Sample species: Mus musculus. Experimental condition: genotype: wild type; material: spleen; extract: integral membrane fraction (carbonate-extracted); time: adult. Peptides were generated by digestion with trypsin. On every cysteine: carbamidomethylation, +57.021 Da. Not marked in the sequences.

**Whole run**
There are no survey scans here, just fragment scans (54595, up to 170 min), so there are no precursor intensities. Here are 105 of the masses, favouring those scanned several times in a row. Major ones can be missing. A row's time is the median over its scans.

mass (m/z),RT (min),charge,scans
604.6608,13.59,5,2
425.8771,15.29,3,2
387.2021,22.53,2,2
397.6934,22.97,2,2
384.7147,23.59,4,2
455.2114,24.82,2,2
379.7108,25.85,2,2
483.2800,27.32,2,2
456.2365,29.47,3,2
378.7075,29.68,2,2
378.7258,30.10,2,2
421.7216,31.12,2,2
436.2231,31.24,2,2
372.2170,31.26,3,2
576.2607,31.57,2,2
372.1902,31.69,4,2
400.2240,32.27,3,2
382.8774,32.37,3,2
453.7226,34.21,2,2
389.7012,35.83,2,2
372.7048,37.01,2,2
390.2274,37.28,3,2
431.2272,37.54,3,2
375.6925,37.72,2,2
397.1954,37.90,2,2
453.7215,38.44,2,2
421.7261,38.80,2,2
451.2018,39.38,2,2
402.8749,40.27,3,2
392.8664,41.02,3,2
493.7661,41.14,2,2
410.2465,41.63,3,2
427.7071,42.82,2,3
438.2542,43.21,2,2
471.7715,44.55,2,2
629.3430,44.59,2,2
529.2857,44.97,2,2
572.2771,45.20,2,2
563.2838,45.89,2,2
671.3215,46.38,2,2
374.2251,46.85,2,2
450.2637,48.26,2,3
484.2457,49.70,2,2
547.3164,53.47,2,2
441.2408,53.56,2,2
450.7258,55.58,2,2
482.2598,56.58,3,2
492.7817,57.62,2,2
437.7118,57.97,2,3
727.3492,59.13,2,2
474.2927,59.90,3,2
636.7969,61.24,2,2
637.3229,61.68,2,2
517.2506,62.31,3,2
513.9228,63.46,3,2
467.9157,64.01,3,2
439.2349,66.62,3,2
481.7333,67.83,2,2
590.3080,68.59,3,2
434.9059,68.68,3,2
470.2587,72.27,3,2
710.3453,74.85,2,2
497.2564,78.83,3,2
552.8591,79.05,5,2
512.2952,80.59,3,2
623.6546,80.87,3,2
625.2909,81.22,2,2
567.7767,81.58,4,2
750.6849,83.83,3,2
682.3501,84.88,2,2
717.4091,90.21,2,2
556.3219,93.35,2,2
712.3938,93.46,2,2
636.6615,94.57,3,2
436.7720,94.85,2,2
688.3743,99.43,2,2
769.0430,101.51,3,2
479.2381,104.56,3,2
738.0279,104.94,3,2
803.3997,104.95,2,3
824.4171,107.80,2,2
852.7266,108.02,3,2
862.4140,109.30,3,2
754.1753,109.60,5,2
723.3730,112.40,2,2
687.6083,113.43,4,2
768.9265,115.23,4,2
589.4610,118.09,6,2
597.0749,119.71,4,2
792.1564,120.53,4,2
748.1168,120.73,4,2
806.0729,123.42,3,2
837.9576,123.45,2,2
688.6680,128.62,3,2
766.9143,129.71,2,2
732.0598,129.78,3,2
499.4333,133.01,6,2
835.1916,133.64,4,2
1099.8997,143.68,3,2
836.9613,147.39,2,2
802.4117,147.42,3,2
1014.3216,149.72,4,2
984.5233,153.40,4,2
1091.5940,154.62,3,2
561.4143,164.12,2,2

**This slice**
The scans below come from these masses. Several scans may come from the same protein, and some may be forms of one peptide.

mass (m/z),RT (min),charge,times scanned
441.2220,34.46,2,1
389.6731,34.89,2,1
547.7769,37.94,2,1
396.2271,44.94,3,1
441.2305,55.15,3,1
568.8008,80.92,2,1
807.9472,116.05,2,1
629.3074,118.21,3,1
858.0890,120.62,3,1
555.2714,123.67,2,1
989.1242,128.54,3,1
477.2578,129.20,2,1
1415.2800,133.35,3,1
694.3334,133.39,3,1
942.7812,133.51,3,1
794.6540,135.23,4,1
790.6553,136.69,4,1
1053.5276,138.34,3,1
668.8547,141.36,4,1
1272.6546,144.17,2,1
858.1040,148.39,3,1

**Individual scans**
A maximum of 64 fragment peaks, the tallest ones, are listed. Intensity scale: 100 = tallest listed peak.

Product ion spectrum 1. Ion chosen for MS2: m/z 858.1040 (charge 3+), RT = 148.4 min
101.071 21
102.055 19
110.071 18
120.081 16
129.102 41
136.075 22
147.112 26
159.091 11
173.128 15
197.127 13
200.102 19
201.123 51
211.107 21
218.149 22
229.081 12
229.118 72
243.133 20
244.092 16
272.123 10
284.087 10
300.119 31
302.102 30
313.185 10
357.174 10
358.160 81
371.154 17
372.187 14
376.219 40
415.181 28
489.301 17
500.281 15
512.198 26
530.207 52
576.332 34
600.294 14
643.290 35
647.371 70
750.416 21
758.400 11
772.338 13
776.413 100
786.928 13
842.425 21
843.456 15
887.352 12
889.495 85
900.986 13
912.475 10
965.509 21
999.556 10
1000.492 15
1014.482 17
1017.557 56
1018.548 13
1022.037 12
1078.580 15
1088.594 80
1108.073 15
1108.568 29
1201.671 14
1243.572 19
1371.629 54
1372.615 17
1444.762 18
Likeliest peptide: [Formyl]-SLEGDLEDLKDQIAQLEASLSAAK (prob. 90%)
From: Lamin-B1 (Lmnb1, P14733)
Peak assignments: imm. Q = 101.07, imm. E = 102.06, y1-H2O = 129.10, y1 = 147.11, int(AQ) = 200.10, a2 = 201.12, b2-H2O = 211.11, y2 = 218.15, b2 = 229.12, int(LE) = 243.13, int(DQ) = 244.09, int(QIA) = 313.19, int(DQI) = 357.17, b3 = 358.16, int(KDQ) = 372.19, y4 = 376.22, b4 = 415.18, y5 = 489.30, y10-H2O^2 = 500.28, b5-H2O = 512.20, b5 = 530.21, y6 = 576.33, b6 = 643.29, y7 = 647.37, y8-H2O = 758.40, b7 = 772.34, y8 = 776.41, y15^2 = 786.93, b8 = 887.35, y9 = 889.50, y17^2 = 900.99, y18^2 = 965.51, y10-H2O = 999.56, y10 = 1017.56, y19^2 = 1022.04, y11 = 1088.59, y21^2 = 1108.07, y21^2+i = 1108.57, y12 = 1201.67, b11 = 1243.57, b12 = 1371.63, y14 = 1444.76

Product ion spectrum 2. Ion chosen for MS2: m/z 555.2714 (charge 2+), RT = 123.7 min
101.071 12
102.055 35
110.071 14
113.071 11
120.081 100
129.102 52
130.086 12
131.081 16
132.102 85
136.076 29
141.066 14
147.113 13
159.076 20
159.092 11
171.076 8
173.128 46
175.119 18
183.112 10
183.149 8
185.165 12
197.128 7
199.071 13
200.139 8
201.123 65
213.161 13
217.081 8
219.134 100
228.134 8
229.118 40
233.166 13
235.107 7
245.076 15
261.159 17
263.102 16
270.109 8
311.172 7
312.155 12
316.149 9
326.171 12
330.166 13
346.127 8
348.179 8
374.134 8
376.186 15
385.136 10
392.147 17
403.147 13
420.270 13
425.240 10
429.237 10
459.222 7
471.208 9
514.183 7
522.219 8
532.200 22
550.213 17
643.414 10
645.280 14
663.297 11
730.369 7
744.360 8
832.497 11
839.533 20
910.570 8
Likeliest peptide: GTEDFIVESL (prob. 99%)
From: Translocon-associated protein subunit alpha (Ssr1, Q9CY50)
Peak assignments: imm. E = 102.06, imm. F = 120.08, a2 = 131.08, y1 = 132.10, b2-H2O = 141.07, b2 = 159.08, int(IV-CO) = 185.17, int(ES-H2O) = 199.07, y2-H2O = 201.12, int(IV) = 213.16, int(ES) = 217.08, y2 = 219.13, int(VE) = 229.12, int(FI-CO) = 233.17, int(DF-CO) = 235.11, int(ED) = 245.08, int(FI) = 261.16, int(DF) = 263.10, b3-H2O = 270.11, int(VES) = 316.15, y3-H2O = 330.17, int(TED) = 346.13, y3 = 348.18, int(EDF-H2O) = 374.13, int(DFI) = 376.19, b4-H2O = 385.14, int(EDF) = 392.15, b4 = 403.15, y4-H2O = 429.24, a5 = 522.22, b5-H2O = 532.20, b5 = 550.21, b6-H2O = 645.28, b6 = 663.30, b7-H2O = 744.36

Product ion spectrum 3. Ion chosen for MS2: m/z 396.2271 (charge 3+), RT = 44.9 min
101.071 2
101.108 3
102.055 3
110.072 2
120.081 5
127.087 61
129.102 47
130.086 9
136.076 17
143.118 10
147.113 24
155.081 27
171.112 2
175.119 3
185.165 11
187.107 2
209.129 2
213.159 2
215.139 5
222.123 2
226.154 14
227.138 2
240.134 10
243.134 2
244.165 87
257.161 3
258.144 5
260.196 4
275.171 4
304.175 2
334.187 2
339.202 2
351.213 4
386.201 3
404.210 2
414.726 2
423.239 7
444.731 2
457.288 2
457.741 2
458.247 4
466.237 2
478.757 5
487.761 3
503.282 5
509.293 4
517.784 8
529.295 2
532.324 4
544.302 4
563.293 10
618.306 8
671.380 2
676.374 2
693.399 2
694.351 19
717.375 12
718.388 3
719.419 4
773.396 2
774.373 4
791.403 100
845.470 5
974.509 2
Likeliest peptide: VLEKVDVEQK (prob. 99%)
From: Calcineurin B homologous protein 1 (Chp1, P61022)
Peak assignments: imm. Q = 101.07, imm. K = 101.11, imm. E = 102.06, y1-H2O = 129.10, y1-NH3 = 130.09, y1 = 147.11, a2 = 185.17, b2 = 213.16, b4-NH3^2 = 227.14, y2-H2O = 257.16, y2-NH3 = 258.14, y2 = 275.17, b6-NH3^2 = 334.19, y3-H2O = 386.20, y3 = 404.21, y7-NH3^2 = 414.73, y7^2 = 423.24, y8-H2O^2 = 478.76, y8^2 = 487.76, y4 = 503.28, y9^2 = 544.30, y5 = 618.31, y6 = 717.38, y7 = 845.47, y8 = 974.51

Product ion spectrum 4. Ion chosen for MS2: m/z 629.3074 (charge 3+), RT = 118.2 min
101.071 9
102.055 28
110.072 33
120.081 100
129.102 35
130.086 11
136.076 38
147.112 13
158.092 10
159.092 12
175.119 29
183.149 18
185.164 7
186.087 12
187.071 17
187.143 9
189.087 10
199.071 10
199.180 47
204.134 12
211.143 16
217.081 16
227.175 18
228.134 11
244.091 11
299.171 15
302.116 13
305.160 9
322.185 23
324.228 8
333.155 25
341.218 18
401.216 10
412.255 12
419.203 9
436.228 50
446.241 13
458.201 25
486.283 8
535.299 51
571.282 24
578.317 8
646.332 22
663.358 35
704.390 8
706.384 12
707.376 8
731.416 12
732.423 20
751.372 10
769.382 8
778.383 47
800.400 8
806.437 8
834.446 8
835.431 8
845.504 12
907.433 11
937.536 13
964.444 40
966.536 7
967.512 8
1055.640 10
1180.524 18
Likeliest peptide: IINAFFSEGEDQVNFR (prob. 99%)
From: Calcineurin B homologous protein 1 (Chp1, P61022)
Peak assignments: imm. Q = 101.07, imm. E = 102.06, imm. F = 120.08, y1-NH3 = 158.09, y1 = 175.12, int(NA) = 186.09, int(EG) = 187.07, int(SE-CO) = 189.09, int(SE-H2O) = 199.07, a2 = 199.18, int(SE) = 217.08, b2 = 227.18, int(IN) = 228.13, int(DQ) = 244.09, int(INA) = 299.17, y2-NH3 = 305.16, y2 = 322.19, int(NAF) = 333.16, b3 = 341.22, b4 = 412.26, y3-NH3 = 419.20, y3 = 436.23, int(INAF) = 446.24, y4 = 535.30, y5-NH3 = 646.33, y5 = 663.36, b6 = 706.38, y6 = 778.38, y7 = 907.43, y8 = 964.44, y10 = 1180.52

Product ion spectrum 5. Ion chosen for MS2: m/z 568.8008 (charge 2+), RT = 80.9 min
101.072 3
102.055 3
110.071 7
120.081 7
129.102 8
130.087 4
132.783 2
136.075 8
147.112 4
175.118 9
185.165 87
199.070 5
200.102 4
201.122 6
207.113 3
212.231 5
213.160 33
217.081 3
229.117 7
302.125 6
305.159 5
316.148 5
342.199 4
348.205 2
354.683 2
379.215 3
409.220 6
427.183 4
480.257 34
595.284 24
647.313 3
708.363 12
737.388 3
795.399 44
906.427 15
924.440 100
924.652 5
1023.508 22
Likeliest peptide: IVESLDASFR (prob. 99%)
From: Translocon-associated protein subunit alpha (Ssr1, Q9CY50)
Peak assignments: imm. E = 102.06, imm. F = 120.08, y1 = 175.12, a2 = 185.17, int(ES-H2O) = 199.07, int(SL) = 201.12, b2 = 213.16, int(ES) = 217.08, int(VE) = 229.12, y2-NH3 = 305.16, int(VES) = 316.15, b3 = 342.20, y6^2 = 354.68, y3 = 409.22, y4 = 480.26, y5 = 595.28, y6 = 708.36, y7 = 795.40, y8-H2O = 906.43, y8 = 924.44, y9 = 1023.51

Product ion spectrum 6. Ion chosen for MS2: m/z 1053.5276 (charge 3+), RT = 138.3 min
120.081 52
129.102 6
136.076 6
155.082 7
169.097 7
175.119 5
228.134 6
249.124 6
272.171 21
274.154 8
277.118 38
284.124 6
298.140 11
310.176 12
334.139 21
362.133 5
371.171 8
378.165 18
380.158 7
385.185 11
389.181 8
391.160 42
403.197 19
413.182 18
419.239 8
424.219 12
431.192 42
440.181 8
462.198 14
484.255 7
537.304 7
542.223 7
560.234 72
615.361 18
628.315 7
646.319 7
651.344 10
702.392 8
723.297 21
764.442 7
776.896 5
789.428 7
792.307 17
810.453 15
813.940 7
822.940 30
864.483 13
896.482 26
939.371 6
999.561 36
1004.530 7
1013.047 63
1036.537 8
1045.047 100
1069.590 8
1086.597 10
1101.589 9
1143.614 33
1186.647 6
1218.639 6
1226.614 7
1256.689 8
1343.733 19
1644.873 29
Likeliest peptide: [Gln->pyro-Glu]-QATFEYSFIPAEPM[Oxidation]GGRPFGLVINLNYK (prob. 90%)
From: Translocon-associated protein subunit alpha (Ssr1, Q9CY50)
Peak assignments: imm. F = 120.08, y1-H2O = 129.10, imm. Y = 136.08, a2 = 155.08, int(PA) = 169.10, int(IN) = 228.13, int(TF) = 249.12, int(FE) = 277.12, b3 = 284.12, int(PAE) = 298.14, y2 = 310.18, int(TFE) = 378.17, a4 = 403.20, b4-H2O = 413.18, y3 = 424.22, b4 = 431.19, int(FEY) = 440.18, y4 = 537.30, b5-H2O = 542.22, b5 = 560.23, y5 = 651.34, b6 = 723.30, y16-CH4SO^2 = 864.48, y16^2 = 896.48, y19-CH4SO^2 = 1013.05, y19-NH3^2 = 1036.54, y19^2 = 1045.05, y20-CH4SO^2 = 1069.59, y20^2 = 1101.59, y22-CH4SO^2 = 1186.65, y22^2 = 1218.64

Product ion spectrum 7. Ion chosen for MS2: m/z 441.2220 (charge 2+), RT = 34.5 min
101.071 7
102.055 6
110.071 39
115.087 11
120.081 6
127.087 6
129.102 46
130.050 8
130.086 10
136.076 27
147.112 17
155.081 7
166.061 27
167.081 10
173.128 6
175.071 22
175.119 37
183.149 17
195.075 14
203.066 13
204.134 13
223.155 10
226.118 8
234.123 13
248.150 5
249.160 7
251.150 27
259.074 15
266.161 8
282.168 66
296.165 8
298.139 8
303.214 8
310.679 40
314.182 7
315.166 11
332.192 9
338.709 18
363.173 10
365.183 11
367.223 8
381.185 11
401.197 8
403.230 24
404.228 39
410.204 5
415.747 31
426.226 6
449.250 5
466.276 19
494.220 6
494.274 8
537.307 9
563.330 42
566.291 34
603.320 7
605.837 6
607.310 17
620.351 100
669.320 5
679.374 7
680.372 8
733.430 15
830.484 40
Likeliest peptide: DSLYAQGK (prob. 99%)
From: Large ribosomal subunit protein eL42 (Rpl36a, P83882)
Peak assignments: imm. Q = 101.07, y1-H2O = 129.10, y1-NH3 = 130.09, imm. Y = 136.08, y1 = 147.11, a2 = 175.07, b2 = 203.07, y2 = 204.13, b3-H2O = 298.14, y3-H2O = 314.18, y3-NH3 = 315.17, y3 = 332.19, y4 = 403.23, y5 = 566.29, y6 = 679.37
Probable co-eluting peptide: IHKDPLGPYKR [z=3] - y1 = 175.12, b2 = 251.15, y2 = 303.21, y3 = 466.28, b4 = 494.27, y4 = 563.33, y5 = 620.35, y6 = 733.43, y7 = 830.48

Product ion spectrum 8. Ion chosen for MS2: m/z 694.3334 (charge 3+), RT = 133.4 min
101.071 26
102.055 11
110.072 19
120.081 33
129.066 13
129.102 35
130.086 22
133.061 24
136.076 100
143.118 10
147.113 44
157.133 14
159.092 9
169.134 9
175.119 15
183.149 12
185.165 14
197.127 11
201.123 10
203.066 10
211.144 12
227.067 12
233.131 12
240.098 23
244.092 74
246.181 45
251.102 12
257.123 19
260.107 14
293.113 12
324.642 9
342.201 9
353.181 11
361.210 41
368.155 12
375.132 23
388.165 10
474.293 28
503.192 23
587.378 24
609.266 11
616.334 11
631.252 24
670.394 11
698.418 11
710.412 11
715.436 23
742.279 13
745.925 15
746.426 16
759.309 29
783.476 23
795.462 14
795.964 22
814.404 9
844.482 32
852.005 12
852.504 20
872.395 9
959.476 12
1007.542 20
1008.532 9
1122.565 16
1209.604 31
Likeliest peptide: DQMQQQLSDYEQLLDVK (prob. 99%)
From: Lamin-B1 (Lmnb1, P14733)
Peak assignments: imm. Q = 101.07, imm. E = 102.06, y1-H2O = 129.10, y1-NH3 = 130.09, imm. Y = 136.08, y1 = 147.11, int(LS) = 201.12, int(SD) = 203.07, b2-NH3 = 227.07, b2 = 244.09, y2 = 246.18, int(QQ) = 257.12, int(QM) = 260.11, int(YE) = 293.11, int(LLD) = 342.20, y3 = 361.21, b3 = 375.13, int(QMQ) = 388.17, y4 = 474.29, b4 = 503.19, y5 = 587.38, b5 = 631.25, y6 = 715.44, b6-NH3 = 742.28, b6 = 759.31, y7 = 844.48, b7 = 872.40, y8 = 1007.54, y9 = 1122.57, y10 = 1209.60

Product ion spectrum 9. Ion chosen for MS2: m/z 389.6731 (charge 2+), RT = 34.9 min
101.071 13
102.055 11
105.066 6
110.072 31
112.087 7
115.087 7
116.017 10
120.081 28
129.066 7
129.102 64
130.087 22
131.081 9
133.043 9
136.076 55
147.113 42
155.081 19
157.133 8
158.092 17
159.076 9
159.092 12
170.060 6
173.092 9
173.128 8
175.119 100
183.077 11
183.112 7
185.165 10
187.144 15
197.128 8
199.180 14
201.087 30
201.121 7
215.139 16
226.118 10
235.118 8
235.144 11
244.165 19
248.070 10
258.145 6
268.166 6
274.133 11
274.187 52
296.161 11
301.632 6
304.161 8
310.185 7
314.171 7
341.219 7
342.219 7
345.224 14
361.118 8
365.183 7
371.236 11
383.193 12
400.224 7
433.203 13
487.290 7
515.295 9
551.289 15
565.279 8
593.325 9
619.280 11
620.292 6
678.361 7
Likeliest peptide: EACSSPK (prob. 90%)
From: Replication factor C subunit 1 (Rfc1, P35601)
Peak assignments: a1 = 102.06, y1-H2O = 129.10, y1-NH3 = 130.09, imm. C(cam) = 133.04, y1 = 147.11, a2 = 173.09, b2-H2O = 183.08, b2 = 201.09, y2 = 244.17, y3-NH3 = 314.17, b3 = 361.12, y4-H2O = 400.22

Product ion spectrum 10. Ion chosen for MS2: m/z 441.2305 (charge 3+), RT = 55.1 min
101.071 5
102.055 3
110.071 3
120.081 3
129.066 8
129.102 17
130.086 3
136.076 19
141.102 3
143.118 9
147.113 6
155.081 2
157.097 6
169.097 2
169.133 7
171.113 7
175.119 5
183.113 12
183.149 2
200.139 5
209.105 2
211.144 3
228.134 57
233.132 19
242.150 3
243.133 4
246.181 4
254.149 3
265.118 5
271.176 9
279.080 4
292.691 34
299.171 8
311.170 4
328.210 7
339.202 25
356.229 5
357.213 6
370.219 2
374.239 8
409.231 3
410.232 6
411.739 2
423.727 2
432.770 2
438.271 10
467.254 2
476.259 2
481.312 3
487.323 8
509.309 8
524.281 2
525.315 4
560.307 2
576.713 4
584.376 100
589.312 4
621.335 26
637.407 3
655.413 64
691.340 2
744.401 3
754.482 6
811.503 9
Likeliest peptide: no peptide assigned

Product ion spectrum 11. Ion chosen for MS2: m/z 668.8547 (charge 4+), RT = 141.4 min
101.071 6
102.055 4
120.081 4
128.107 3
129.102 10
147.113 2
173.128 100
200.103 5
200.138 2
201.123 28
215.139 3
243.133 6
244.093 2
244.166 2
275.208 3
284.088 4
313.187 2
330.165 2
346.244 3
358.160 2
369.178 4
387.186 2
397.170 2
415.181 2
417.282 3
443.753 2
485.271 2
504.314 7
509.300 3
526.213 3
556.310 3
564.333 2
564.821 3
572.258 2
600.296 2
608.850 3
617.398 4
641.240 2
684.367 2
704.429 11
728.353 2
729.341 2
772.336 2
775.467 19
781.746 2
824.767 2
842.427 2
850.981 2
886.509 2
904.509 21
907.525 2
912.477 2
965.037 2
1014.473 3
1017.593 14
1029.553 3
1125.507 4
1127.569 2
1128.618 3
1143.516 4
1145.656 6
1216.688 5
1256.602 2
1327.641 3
Likeliest peptide: SLEGDLEDLKDQIAQLEASLSAAKK (prob. 99%)
From: Lamin-B1 (Lmnb1, P14733)
Peak assignments: imm. Q = 101.07, imm. E = 102.06, y1-H2O = 129.10, y1 = 147.11, a2 = 173.13, int(AQ) = 200.10, int(AK) = 200.14, b2 = 201.12, int(LE-CO) = 215.14, int(LE) = 243.13, int(DQ) = 244.09, y2 = 275.21, int(QIA) = 313.19, b3 = 330.17, y3 = 346.24, int(DLE) = 358.16, b4-H2O = 369.18, b4 = 387.19, int(LEGD) = 415.18, y4 = 417.28, y9-H2O^2 = 443.75, int(LKDQ) = 485.27, y5 = 504.31, y10^2 = 509.30, y11-NH3^2 = 564.82, y12^2 = 608.85, y6 = 617.40, y7 = 704.43, y8 = 775.47, y22^3 = 781.75, y23^3 = 824.77, y16^2 = 850.98, y9 = 904.51, y17^2 = 907.53, y18^2 = 965.04, y10 = 1017.59, y19^2 = 1029.55, y11-NH3 = 1128.62, y11 = 1145.66, y12 = 1216.69

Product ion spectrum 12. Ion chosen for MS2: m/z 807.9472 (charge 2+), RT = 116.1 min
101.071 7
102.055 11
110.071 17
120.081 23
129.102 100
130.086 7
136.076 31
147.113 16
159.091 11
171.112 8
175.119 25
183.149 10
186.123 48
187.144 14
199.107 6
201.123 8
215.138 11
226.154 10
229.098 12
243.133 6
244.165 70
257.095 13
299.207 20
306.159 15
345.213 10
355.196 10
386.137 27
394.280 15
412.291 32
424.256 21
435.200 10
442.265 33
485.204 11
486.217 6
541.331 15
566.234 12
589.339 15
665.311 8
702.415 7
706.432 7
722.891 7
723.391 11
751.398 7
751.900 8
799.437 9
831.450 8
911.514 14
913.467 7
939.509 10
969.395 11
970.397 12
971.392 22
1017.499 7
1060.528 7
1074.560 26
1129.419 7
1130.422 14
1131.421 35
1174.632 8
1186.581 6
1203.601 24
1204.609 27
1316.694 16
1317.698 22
Likeliest peptide: IGKLEGWELFPTPK (prob. 99%)
From: NADH dehydrogenase [ubiquinone] 1 alpha subcomplex subunit 11 (Ndufa11, G5E814)
Peak assignments: imm. E = 102.06, imm. F = 120.08, y1-H2O = 129.10, y1-NH3 = 130.09, y1 = 147.11, imm. W = 159.09, b2 = 171.11, y2-H2O = 226.15, y2 = 244.17, b3 = 299.21, y3 = 345.21, b4-H2O = 394.28, b4 = 412.29, y4-H2O = 424.26, y4 = 442.27, b5 = 541.33, y5 = 589.34, y6 = 702.42, y12^2 = 722.89, y12^2+i = 723.39, y13^2 = 751.40, y13^2+i = 751.90, prec-NH3^2 = 799.44, y7 = 831.45, b8 = 913.47, y9 = 1074.56, y10-NH3 = 1186.58, y10 = 1203.60, y10+i = 1204.61, y11 = 1316.69, y11+i = 1317.70

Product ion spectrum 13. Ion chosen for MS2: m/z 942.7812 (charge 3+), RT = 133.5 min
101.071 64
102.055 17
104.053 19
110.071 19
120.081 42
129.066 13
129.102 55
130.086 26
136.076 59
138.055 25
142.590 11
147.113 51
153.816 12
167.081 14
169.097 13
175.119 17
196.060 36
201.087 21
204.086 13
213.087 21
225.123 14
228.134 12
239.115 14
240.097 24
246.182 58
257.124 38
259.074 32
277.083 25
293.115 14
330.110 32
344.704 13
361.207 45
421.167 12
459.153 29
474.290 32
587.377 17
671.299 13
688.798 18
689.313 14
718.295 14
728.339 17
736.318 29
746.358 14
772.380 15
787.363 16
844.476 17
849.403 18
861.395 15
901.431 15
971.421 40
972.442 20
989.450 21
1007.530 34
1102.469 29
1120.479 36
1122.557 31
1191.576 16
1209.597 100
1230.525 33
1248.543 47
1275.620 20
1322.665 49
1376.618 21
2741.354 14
Against scan 8, this peptide measures about 745.34 Da heavier. Shared peaks include that scan's y2, y3, y4, y5, y7, y8, y9 and y10. Shifted by that mass: that scan's b2 to 989.45 (b8 here), b3 to 1120.48 (b9 here), b4 to 1248.54 (b10 here), b5 to 1376.62 (b11 here).
Likeliest peptide: EM[Oxidation]AEIRDQMQQQLSDYEQLLDVK (prob. 99%)
From: Lamin-B1 (Lmnb1, P14733)
Peak assignments: imm. Q = 101.07, a1 = 102.06, imm. M = 104.05, y1-H2O = 129.10, y1-NH3 = 130.09, imm. Y = 136.08, y1 = 147.11, int(AE) = 201.09, b2-CH4SO = 213.09, y2 = 246.18, int(QQ) = 257.12, b2-H2O = 259.07, b2 = 277.08, int(YE) = 293.12, b3-H2O = 330.11, y3 = 361.21, b4-H2O = 459.15, y4 = 474.29, y5 = 587.38, b11^2 = 688.80, b6-H2O = 728.34, b6 = 746.36, y7 = 844.48, b8-H2O = 971.42, b8 = 989.45, y8 = 1007.53, b9-H2O = 1102.47, b9 = 1120.48, y9 = 1122.56, y10-H2O = 1191.58, y10 = 1209.60, b10-H2O = 1230.53, b10 = 1248.54, y21^2 = 1275.62, y11 = 1322.67, b11 = 1376.62

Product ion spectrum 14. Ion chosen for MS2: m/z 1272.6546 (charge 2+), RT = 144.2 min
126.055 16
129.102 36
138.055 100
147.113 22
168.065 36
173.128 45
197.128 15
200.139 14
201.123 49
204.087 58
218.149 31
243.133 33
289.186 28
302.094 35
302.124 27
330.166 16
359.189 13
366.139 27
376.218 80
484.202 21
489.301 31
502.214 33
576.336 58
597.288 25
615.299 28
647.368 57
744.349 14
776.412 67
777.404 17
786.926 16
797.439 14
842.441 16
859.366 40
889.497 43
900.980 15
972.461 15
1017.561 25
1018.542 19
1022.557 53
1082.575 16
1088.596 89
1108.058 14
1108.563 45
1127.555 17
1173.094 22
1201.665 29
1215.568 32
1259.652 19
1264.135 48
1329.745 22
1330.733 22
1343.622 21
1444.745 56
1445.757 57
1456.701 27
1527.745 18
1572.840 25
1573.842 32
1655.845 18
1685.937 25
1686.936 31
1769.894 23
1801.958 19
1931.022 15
Compared with scan 1, the neutral mass is about 28.00 Da lighter. Recurring here: that scan's y9, y10, y11, y12, y14, y15^2, y17^2 and y21^2. Shifted by that mass: that scan's b2 to 201.12, b3 to 330.17, b5 to 502.21, b6 to 615.30, b7 to 744.35.
Likeliest peptide: SLEGDLEDLKDQIAQLEASLSAAK (prob. 99%)
From: Lamin-B1 (Lmnb1, P14733)
Peak assignments: y1-H2O = 129.10, y1 = 147.11, a2 = 173.13, y2-H2O = 200.14, b2 = 201.12, y2 = 218.15, int(LE) = 243.13, y3 = 289.19, b3 = 330.17, y4-NH3 = 359.19, y4 = 376.22, b5-H2O = 484.20, y5 = 489.30, b5 = 502.21, y6 = 576.34, b6-H2O = 597.29, b6 = 615.30, y7 = 647.37, b7 = 744.35, y8 = 776.41, y15^2 = 786.93, b8 = 859.37, y9 = 889.50, y17^2 = 900.98, b9 = 972.46, y10 = 1017.56, y11 = 1088.60, y21^2 = 1108.06, y12 = 1201.67, b11 = 1215.57, prec-NH3^2 = 1264.14, y13 = 1329.75, b12 = 1343.62, y14 = 1444.75, y14+i = 1445.76, b13 = 1456.70, b14 = 1527.75, y15 = 1572.84, y15+i = 1573.84, y16 = 1685.94, y16+i = 1686.94

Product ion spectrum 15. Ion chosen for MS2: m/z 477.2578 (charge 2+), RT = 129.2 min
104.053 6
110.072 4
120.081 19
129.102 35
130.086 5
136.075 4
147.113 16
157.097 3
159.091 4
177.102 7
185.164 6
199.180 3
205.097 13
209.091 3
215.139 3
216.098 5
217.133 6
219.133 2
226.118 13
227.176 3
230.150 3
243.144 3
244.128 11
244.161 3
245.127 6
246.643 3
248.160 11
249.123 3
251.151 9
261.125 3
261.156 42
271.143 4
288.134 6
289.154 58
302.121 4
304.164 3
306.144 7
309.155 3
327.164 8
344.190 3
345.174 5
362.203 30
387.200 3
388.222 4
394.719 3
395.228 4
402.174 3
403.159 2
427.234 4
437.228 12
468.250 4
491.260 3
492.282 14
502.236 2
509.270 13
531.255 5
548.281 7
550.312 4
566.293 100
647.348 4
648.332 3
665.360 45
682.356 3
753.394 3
Likeliest peptide: [Formyl]-FLVGFTNK (prob. 80%)
From: Translocon-associated protein subunit alpha (Ssr1, Q9CY50), if the peptide is right
Peak assignments: imm. F = 120.08, y1-H2O = 129.10, y1-NH3 = 130.09, y1 = 147.11, int(VG) = 157.10, int(GF-CO) = 177.10, int(GF) = 205.10, int(TN) = 216.10, y2-H2O = 243.14, y2-NH3 = 244.13, int(FT) = 249.12, y2 = 261.16, b2-H2O = 271.14, int(GFT-H2O) = 288.13, b2 = 289.15, int(VGF) = 304.16, int(GFT) = 306.14, y3-H2O = 344.19, y3-NH3 = 345.17, y3 = 362.20, b3 = 388.22, b4-H2O = 427.23, prec-H2O^2 = 468.25, y4-H2O = 491.26, y4 = 509.27, y5-H2O = 548.28, y5 = 566.29, y6-H2O = 647.35, y6-NH3 = 648.33, y6 = 665.36

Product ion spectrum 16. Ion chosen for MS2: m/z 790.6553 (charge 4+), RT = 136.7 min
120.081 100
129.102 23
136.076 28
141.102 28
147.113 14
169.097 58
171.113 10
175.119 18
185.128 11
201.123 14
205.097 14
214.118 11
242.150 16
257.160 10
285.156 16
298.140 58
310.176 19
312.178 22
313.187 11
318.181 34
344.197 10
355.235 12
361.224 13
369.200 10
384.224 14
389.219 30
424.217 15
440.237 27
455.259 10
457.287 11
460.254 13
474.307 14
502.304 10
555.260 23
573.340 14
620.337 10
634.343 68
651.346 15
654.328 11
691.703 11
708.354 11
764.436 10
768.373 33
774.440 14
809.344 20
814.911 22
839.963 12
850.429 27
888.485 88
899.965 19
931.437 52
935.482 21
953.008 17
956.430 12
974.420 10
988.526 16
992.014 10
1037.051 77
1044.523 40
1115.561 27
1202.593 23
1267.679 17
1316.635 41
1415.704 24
Relative to scan 6, this peptide measures about 1.03 Da heavier. The peaks in common include that scan's y2, y3 and y5.
Likeliest peptide: QATFEYSFIPAEPMGGRPFGLVINLNYK (prob. 90%)
From: Translocon-associated protein subunit alpha (Ssr1, Q9CY50)
Peak assignments: imm. F = 120.08, y1-H2O = 129.10, imm. Y = 136.08, y1 = 147.11, int(PAE) = 298.14, y2 = 310.18, int(FGL) = 318.18, y3 = 424.22, int(INLN) = 455.26, y5 = 651.35, y19^3 = 691.70, y6 = 764.44, y14^2 = 774.44, b7-H2O = 809.34, y15^2 = 839.96, y16^2 = 888.49, y17^2 = 953.01, b8 = 974.42, y18^2 = 988.53, y19^2 = 1037.05

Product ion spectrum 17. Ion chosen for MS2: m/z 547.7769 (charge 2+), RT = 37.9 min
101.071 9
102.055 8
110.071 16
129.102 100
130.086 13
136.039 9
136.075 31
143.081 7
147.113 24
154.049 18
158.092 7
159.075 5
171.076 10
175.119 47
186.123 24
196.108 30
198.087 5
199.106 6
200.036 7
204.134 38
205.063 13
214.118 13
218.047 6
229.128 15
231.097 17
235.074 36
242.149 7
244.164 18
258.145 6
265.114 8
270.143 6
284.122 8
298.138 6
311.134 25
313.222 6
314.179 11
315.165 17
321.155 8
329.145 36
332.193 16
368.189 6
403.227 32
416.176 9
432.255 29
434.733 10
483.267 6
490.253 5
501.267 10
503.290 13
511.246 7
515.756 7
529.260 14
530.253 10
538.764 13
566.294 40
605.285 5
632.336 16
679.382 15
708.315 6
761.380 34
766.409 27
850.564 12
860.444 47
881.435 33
Compared with scan 7, this peptide measures about 213.11 Da heavier. The peaks in common include that scan's y1, y2, y3, y4, y5 and y6. Moved by the same mass: scan 7's b2 to 416.18 (b4 here).
Likeliest peptide: [Formyl]-GKDSLYAQGK (prob. 90%)
From: Large ribosomal subunit protein eL42 (Rpl36a, P83882)
Peak assignments: imm. Q = 101.07, y1-H2O = 129.10, y1-NH3 = 130.09, imm. Y = 136.08, y1 = 147.11, a2 = 186.12, b2-H2O = 196.11, y2 = 204.13, b2 = 214.12, b3-H2O = 311.13, y3-H2O = 314.18, y3-NH3 = 315.17, b3 = 329.15, y3 = 332.19, y4 = 403.23, b4 = 416.18, a5 = 501.27, b5-H2O = 511.25, b5 = 529.26, y5 = 566.29, y6 = 679.38, y7 = 766.41, y8 = 881.44

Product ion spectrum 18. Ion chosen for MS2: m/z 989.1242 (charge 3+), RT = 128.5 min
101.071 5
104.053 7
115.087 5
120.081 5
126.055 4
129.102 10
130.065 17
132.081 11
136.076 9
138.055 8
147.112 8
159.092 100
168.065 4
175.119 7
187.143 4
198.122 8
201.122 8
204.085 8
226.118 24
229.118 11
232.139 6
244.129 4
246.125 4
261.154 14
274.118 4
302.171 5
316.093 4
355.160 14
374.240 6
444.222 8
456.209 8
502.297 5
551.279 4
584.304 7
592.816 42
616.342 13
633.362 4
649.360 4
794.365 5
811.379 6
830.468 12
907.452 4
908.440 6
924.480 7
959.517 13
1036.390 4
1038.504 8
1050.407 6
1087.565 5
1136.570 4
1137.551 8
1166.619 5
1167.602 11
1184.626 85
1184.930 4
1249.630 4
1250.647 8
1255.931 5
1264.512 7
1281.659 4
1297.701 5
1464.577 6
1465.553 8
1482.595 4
Likeliest peptide: VEMGTSSQN[Deamidated]DVDMSWIPQETLNQINK (prob. 85%); alternatively VEMGTSSQ[Deamidated]NDVDMSWIPQETLNQINK (prob. 10%)
From: Translocon-associated protein subunit alpha (Ssr1, Q9CY50)
Peak assignments, assuming the first: imm. Q = 101.07, imm. M = 104.05, y1-H2O = 129.10, y1 = 147.11, imm. W = 159.09, int(PQ-CO) = 198.12, a2 = 201.12, int(PQ) = 226.12, b2 = 229.12, y2-NH3 = 244.13, int(SW-CO) = 246.13, y2 = 261.15, int(SW) = 274.12, int(PQE) = 355.16, y3 = 374.24, int(PQET) = 456.21, y4 = 502.30, y10-NH3^2 = 584.30, y10^2 = 592.82, y5 = 616.34, y11^2 = 649.36, y7 = 830.47, y8 = 959.52, b10 = 1050.41, y9 = 1087.57, y19^2 = 1137.55, y10-H2O = 1166.62, y10-NH3 = 1167.60, y10 = 1184.63, b12 = 1264.51, y11 = 1297.70, b14-H2O = 1464.58, b14-NH3 = 1465.55, b14 = 1482.60

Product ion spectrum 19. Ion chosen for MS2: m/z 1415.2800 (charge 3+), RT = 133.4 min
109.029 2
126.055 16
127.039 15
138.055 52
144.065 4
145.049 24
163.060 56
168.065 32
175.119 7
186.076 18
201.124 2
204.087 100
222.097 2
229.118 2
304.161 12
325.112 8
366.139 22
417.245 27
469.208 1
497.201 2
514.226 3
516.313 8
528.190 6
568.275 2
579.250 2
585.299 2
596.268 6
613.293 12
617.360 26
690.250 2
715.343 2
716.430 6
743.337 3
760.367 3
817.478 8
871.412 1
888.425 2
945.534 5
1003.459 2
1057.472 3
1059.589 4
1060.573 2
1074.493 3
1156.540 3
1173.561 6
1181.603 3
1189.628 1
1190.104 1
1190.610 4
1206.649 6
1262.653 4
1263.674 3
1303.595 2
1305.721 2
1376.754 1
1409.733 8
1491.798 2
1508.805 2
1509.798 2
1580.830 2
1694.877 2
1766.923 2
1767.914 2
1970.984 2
Likeliest peptide: unassigned

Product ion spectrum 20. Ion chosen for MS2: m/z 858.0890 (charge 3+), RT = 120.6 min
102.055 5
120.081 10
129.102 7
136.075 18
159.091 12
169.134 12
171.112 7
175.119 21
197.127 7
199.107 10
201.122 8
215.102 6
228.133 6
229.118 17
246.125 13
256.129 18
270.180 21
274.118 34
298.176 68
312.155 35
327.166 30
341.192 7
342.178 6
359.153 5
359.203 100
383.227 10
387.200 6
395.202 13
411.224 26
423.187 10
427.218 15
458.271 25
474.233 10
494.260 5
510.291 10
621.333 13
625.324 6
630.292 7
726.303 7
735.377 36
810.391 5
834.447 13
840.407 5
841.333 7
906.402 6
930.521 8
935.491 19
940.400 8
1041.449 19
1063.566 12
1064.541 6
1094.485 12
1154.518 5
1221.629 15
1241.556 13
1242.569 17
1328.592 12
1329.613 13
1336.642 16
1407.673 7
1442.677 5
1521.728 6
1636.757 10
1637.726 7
Likeliest peptide: unidentified

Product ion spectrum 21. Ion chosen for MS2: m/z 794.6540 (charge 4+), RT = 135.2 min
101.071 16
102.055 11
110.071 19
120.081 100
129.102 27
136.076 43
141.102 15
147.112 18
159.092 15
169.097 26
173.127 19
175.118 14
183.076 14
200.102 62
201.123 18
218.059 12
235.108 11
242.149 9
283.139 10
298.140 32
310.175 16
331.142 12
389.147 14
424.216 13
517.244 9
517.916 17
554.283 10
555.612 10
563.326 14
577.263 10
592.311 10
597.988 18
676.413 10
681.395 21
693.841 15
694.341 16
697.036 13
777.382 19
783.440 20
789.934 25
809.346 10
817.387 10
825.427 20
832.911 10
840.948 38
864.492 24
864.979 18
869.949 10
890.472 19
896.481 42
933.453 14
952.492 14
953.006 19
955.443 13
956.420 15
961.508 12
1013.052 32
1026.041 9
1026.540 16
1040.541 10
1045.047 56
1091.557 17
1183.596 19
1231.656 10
Compared with scan 16, the neutral mass is about 15.99 Da heavier. The peaks in common include scan 16's y1, y2 and y3. Shifted by that mass, divided by the ion's charge: that scan's y16^2 to 896.48, y19^2 to 1045.05, y19^3 to 697.04.
Likeliest peptide: QATFEYSFIPAEPM[Oxidation]GGRPFGLVINLNYK (prob. 90%)
From: Translocon-associated protein subunit alpha (Ssr1, Q9CY50)
Peak assignments: a1 = 101.07, imm. E = 102.06, imm. F = 120.08, y1-H2O = 129.10, imm. Y = 136.08, y1 = 147.11, b2-NH3 = 183.08, b2 = 200.10, b3-H2O = 283.14, int(PAE) = 298.14, y2 = 310.18, y3 = 424.22, b5 = 577.26, y16^3 = 597.99, y19^3 = 697.04, b7-H2O = 809.35, y16^2 = 896.48, y17-NH3^2 = 952.49, b8-H2O = 956.42, y19-CH4SO^2 = 1013.05, y19^2 = 1045.05

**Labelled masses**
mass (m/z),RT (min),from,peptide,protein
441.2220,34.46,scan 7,DSLYAQGK,Rpl36a
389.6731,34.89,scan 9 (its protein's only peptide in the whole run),EACSSPK,Rfc1 (rests on one peptide)
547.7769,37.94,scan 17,[Formyl]-GKDSLYAQGK,Rpl36a
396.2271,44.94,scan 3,VLEKVDVEQK,Chp1
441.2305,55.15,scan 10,unknown,-
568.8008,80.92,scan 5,IVESLDASFR,Ssr1
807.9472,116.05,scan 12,IGKLEGWELFPTPK,Ndufa11
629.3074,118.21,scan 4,IINAFFSEGEDQVNFR,Chp1
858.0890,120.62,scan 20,unknown,-
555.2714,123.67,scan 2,GTEDFIVESL,Ssr1
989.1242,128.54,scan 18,VEMGTSSQN[Deamidated]DVDMSWIPQETLNQINK (site uncertain),Ssr1
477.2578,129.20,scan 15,[Formyl]-FLVGFTNK (uncertain),"Ssr1, if the peptide is right"
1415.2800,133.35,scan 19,unknown,-
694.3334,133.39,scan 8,DQMQQQLSDYEQLLDVK,Lmnb1
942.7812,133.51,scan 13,EM[Oxidation]AEIRDQMQQQLSDYEQLLDVK,Lmnb1
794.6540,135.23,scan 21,QATFEYSFIPAEPM[Oxidation]GGRPFGLVINLNYK,Ssr1
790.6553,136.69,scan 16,QATFEYSFIPAEPMGGRPFGLVINLNYK,Ssr1
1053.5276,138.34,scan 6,[Gln->pyro-Glu]-QATFEYSFIPAEPM[Oxidation]GGRPFGLVINLNYK,Ssr1
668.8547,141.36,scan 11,SLEGDLEDLKDQIAQLEASLSAAKK,Lmnb1
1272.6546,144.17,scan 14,SLEGDLEDLKDQIAQLEASLSAAK,Lmnb1
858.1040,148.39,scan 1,[Formyl]-SLEGDLEDLKDQIAQLEASLSAAK,Lmnb1

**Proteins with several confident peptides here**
- Scans 1, 8, 11, 13 and 14: 4 peptides of Lamin-B1 (Lmnb1, P14733). These scans cover residues 159-183 and 346-368 of its 588 residues.
- Scans 2, 5, 6, 16, 18 and 21: 4 peptides of Translocon-associated protein subunit alpha (Ssr1, Q9CY50). These scans cover residues 111-125, 151-178 and 241-266 of its 286 residues. Scan 15 may belong here too.
- Scans 3 and 4: 2 peptides of Calcineurin B homologous protein 1 (Chp1, P61022). These scans cover residues 66-81 and 179-188 of its 195 residues.
- Scans 7 and 17: 2 peptides of Large ribosomal subunit protein eL42 (Rpl36a, P83882). These scans cover residues 29-38 of its 106 residues.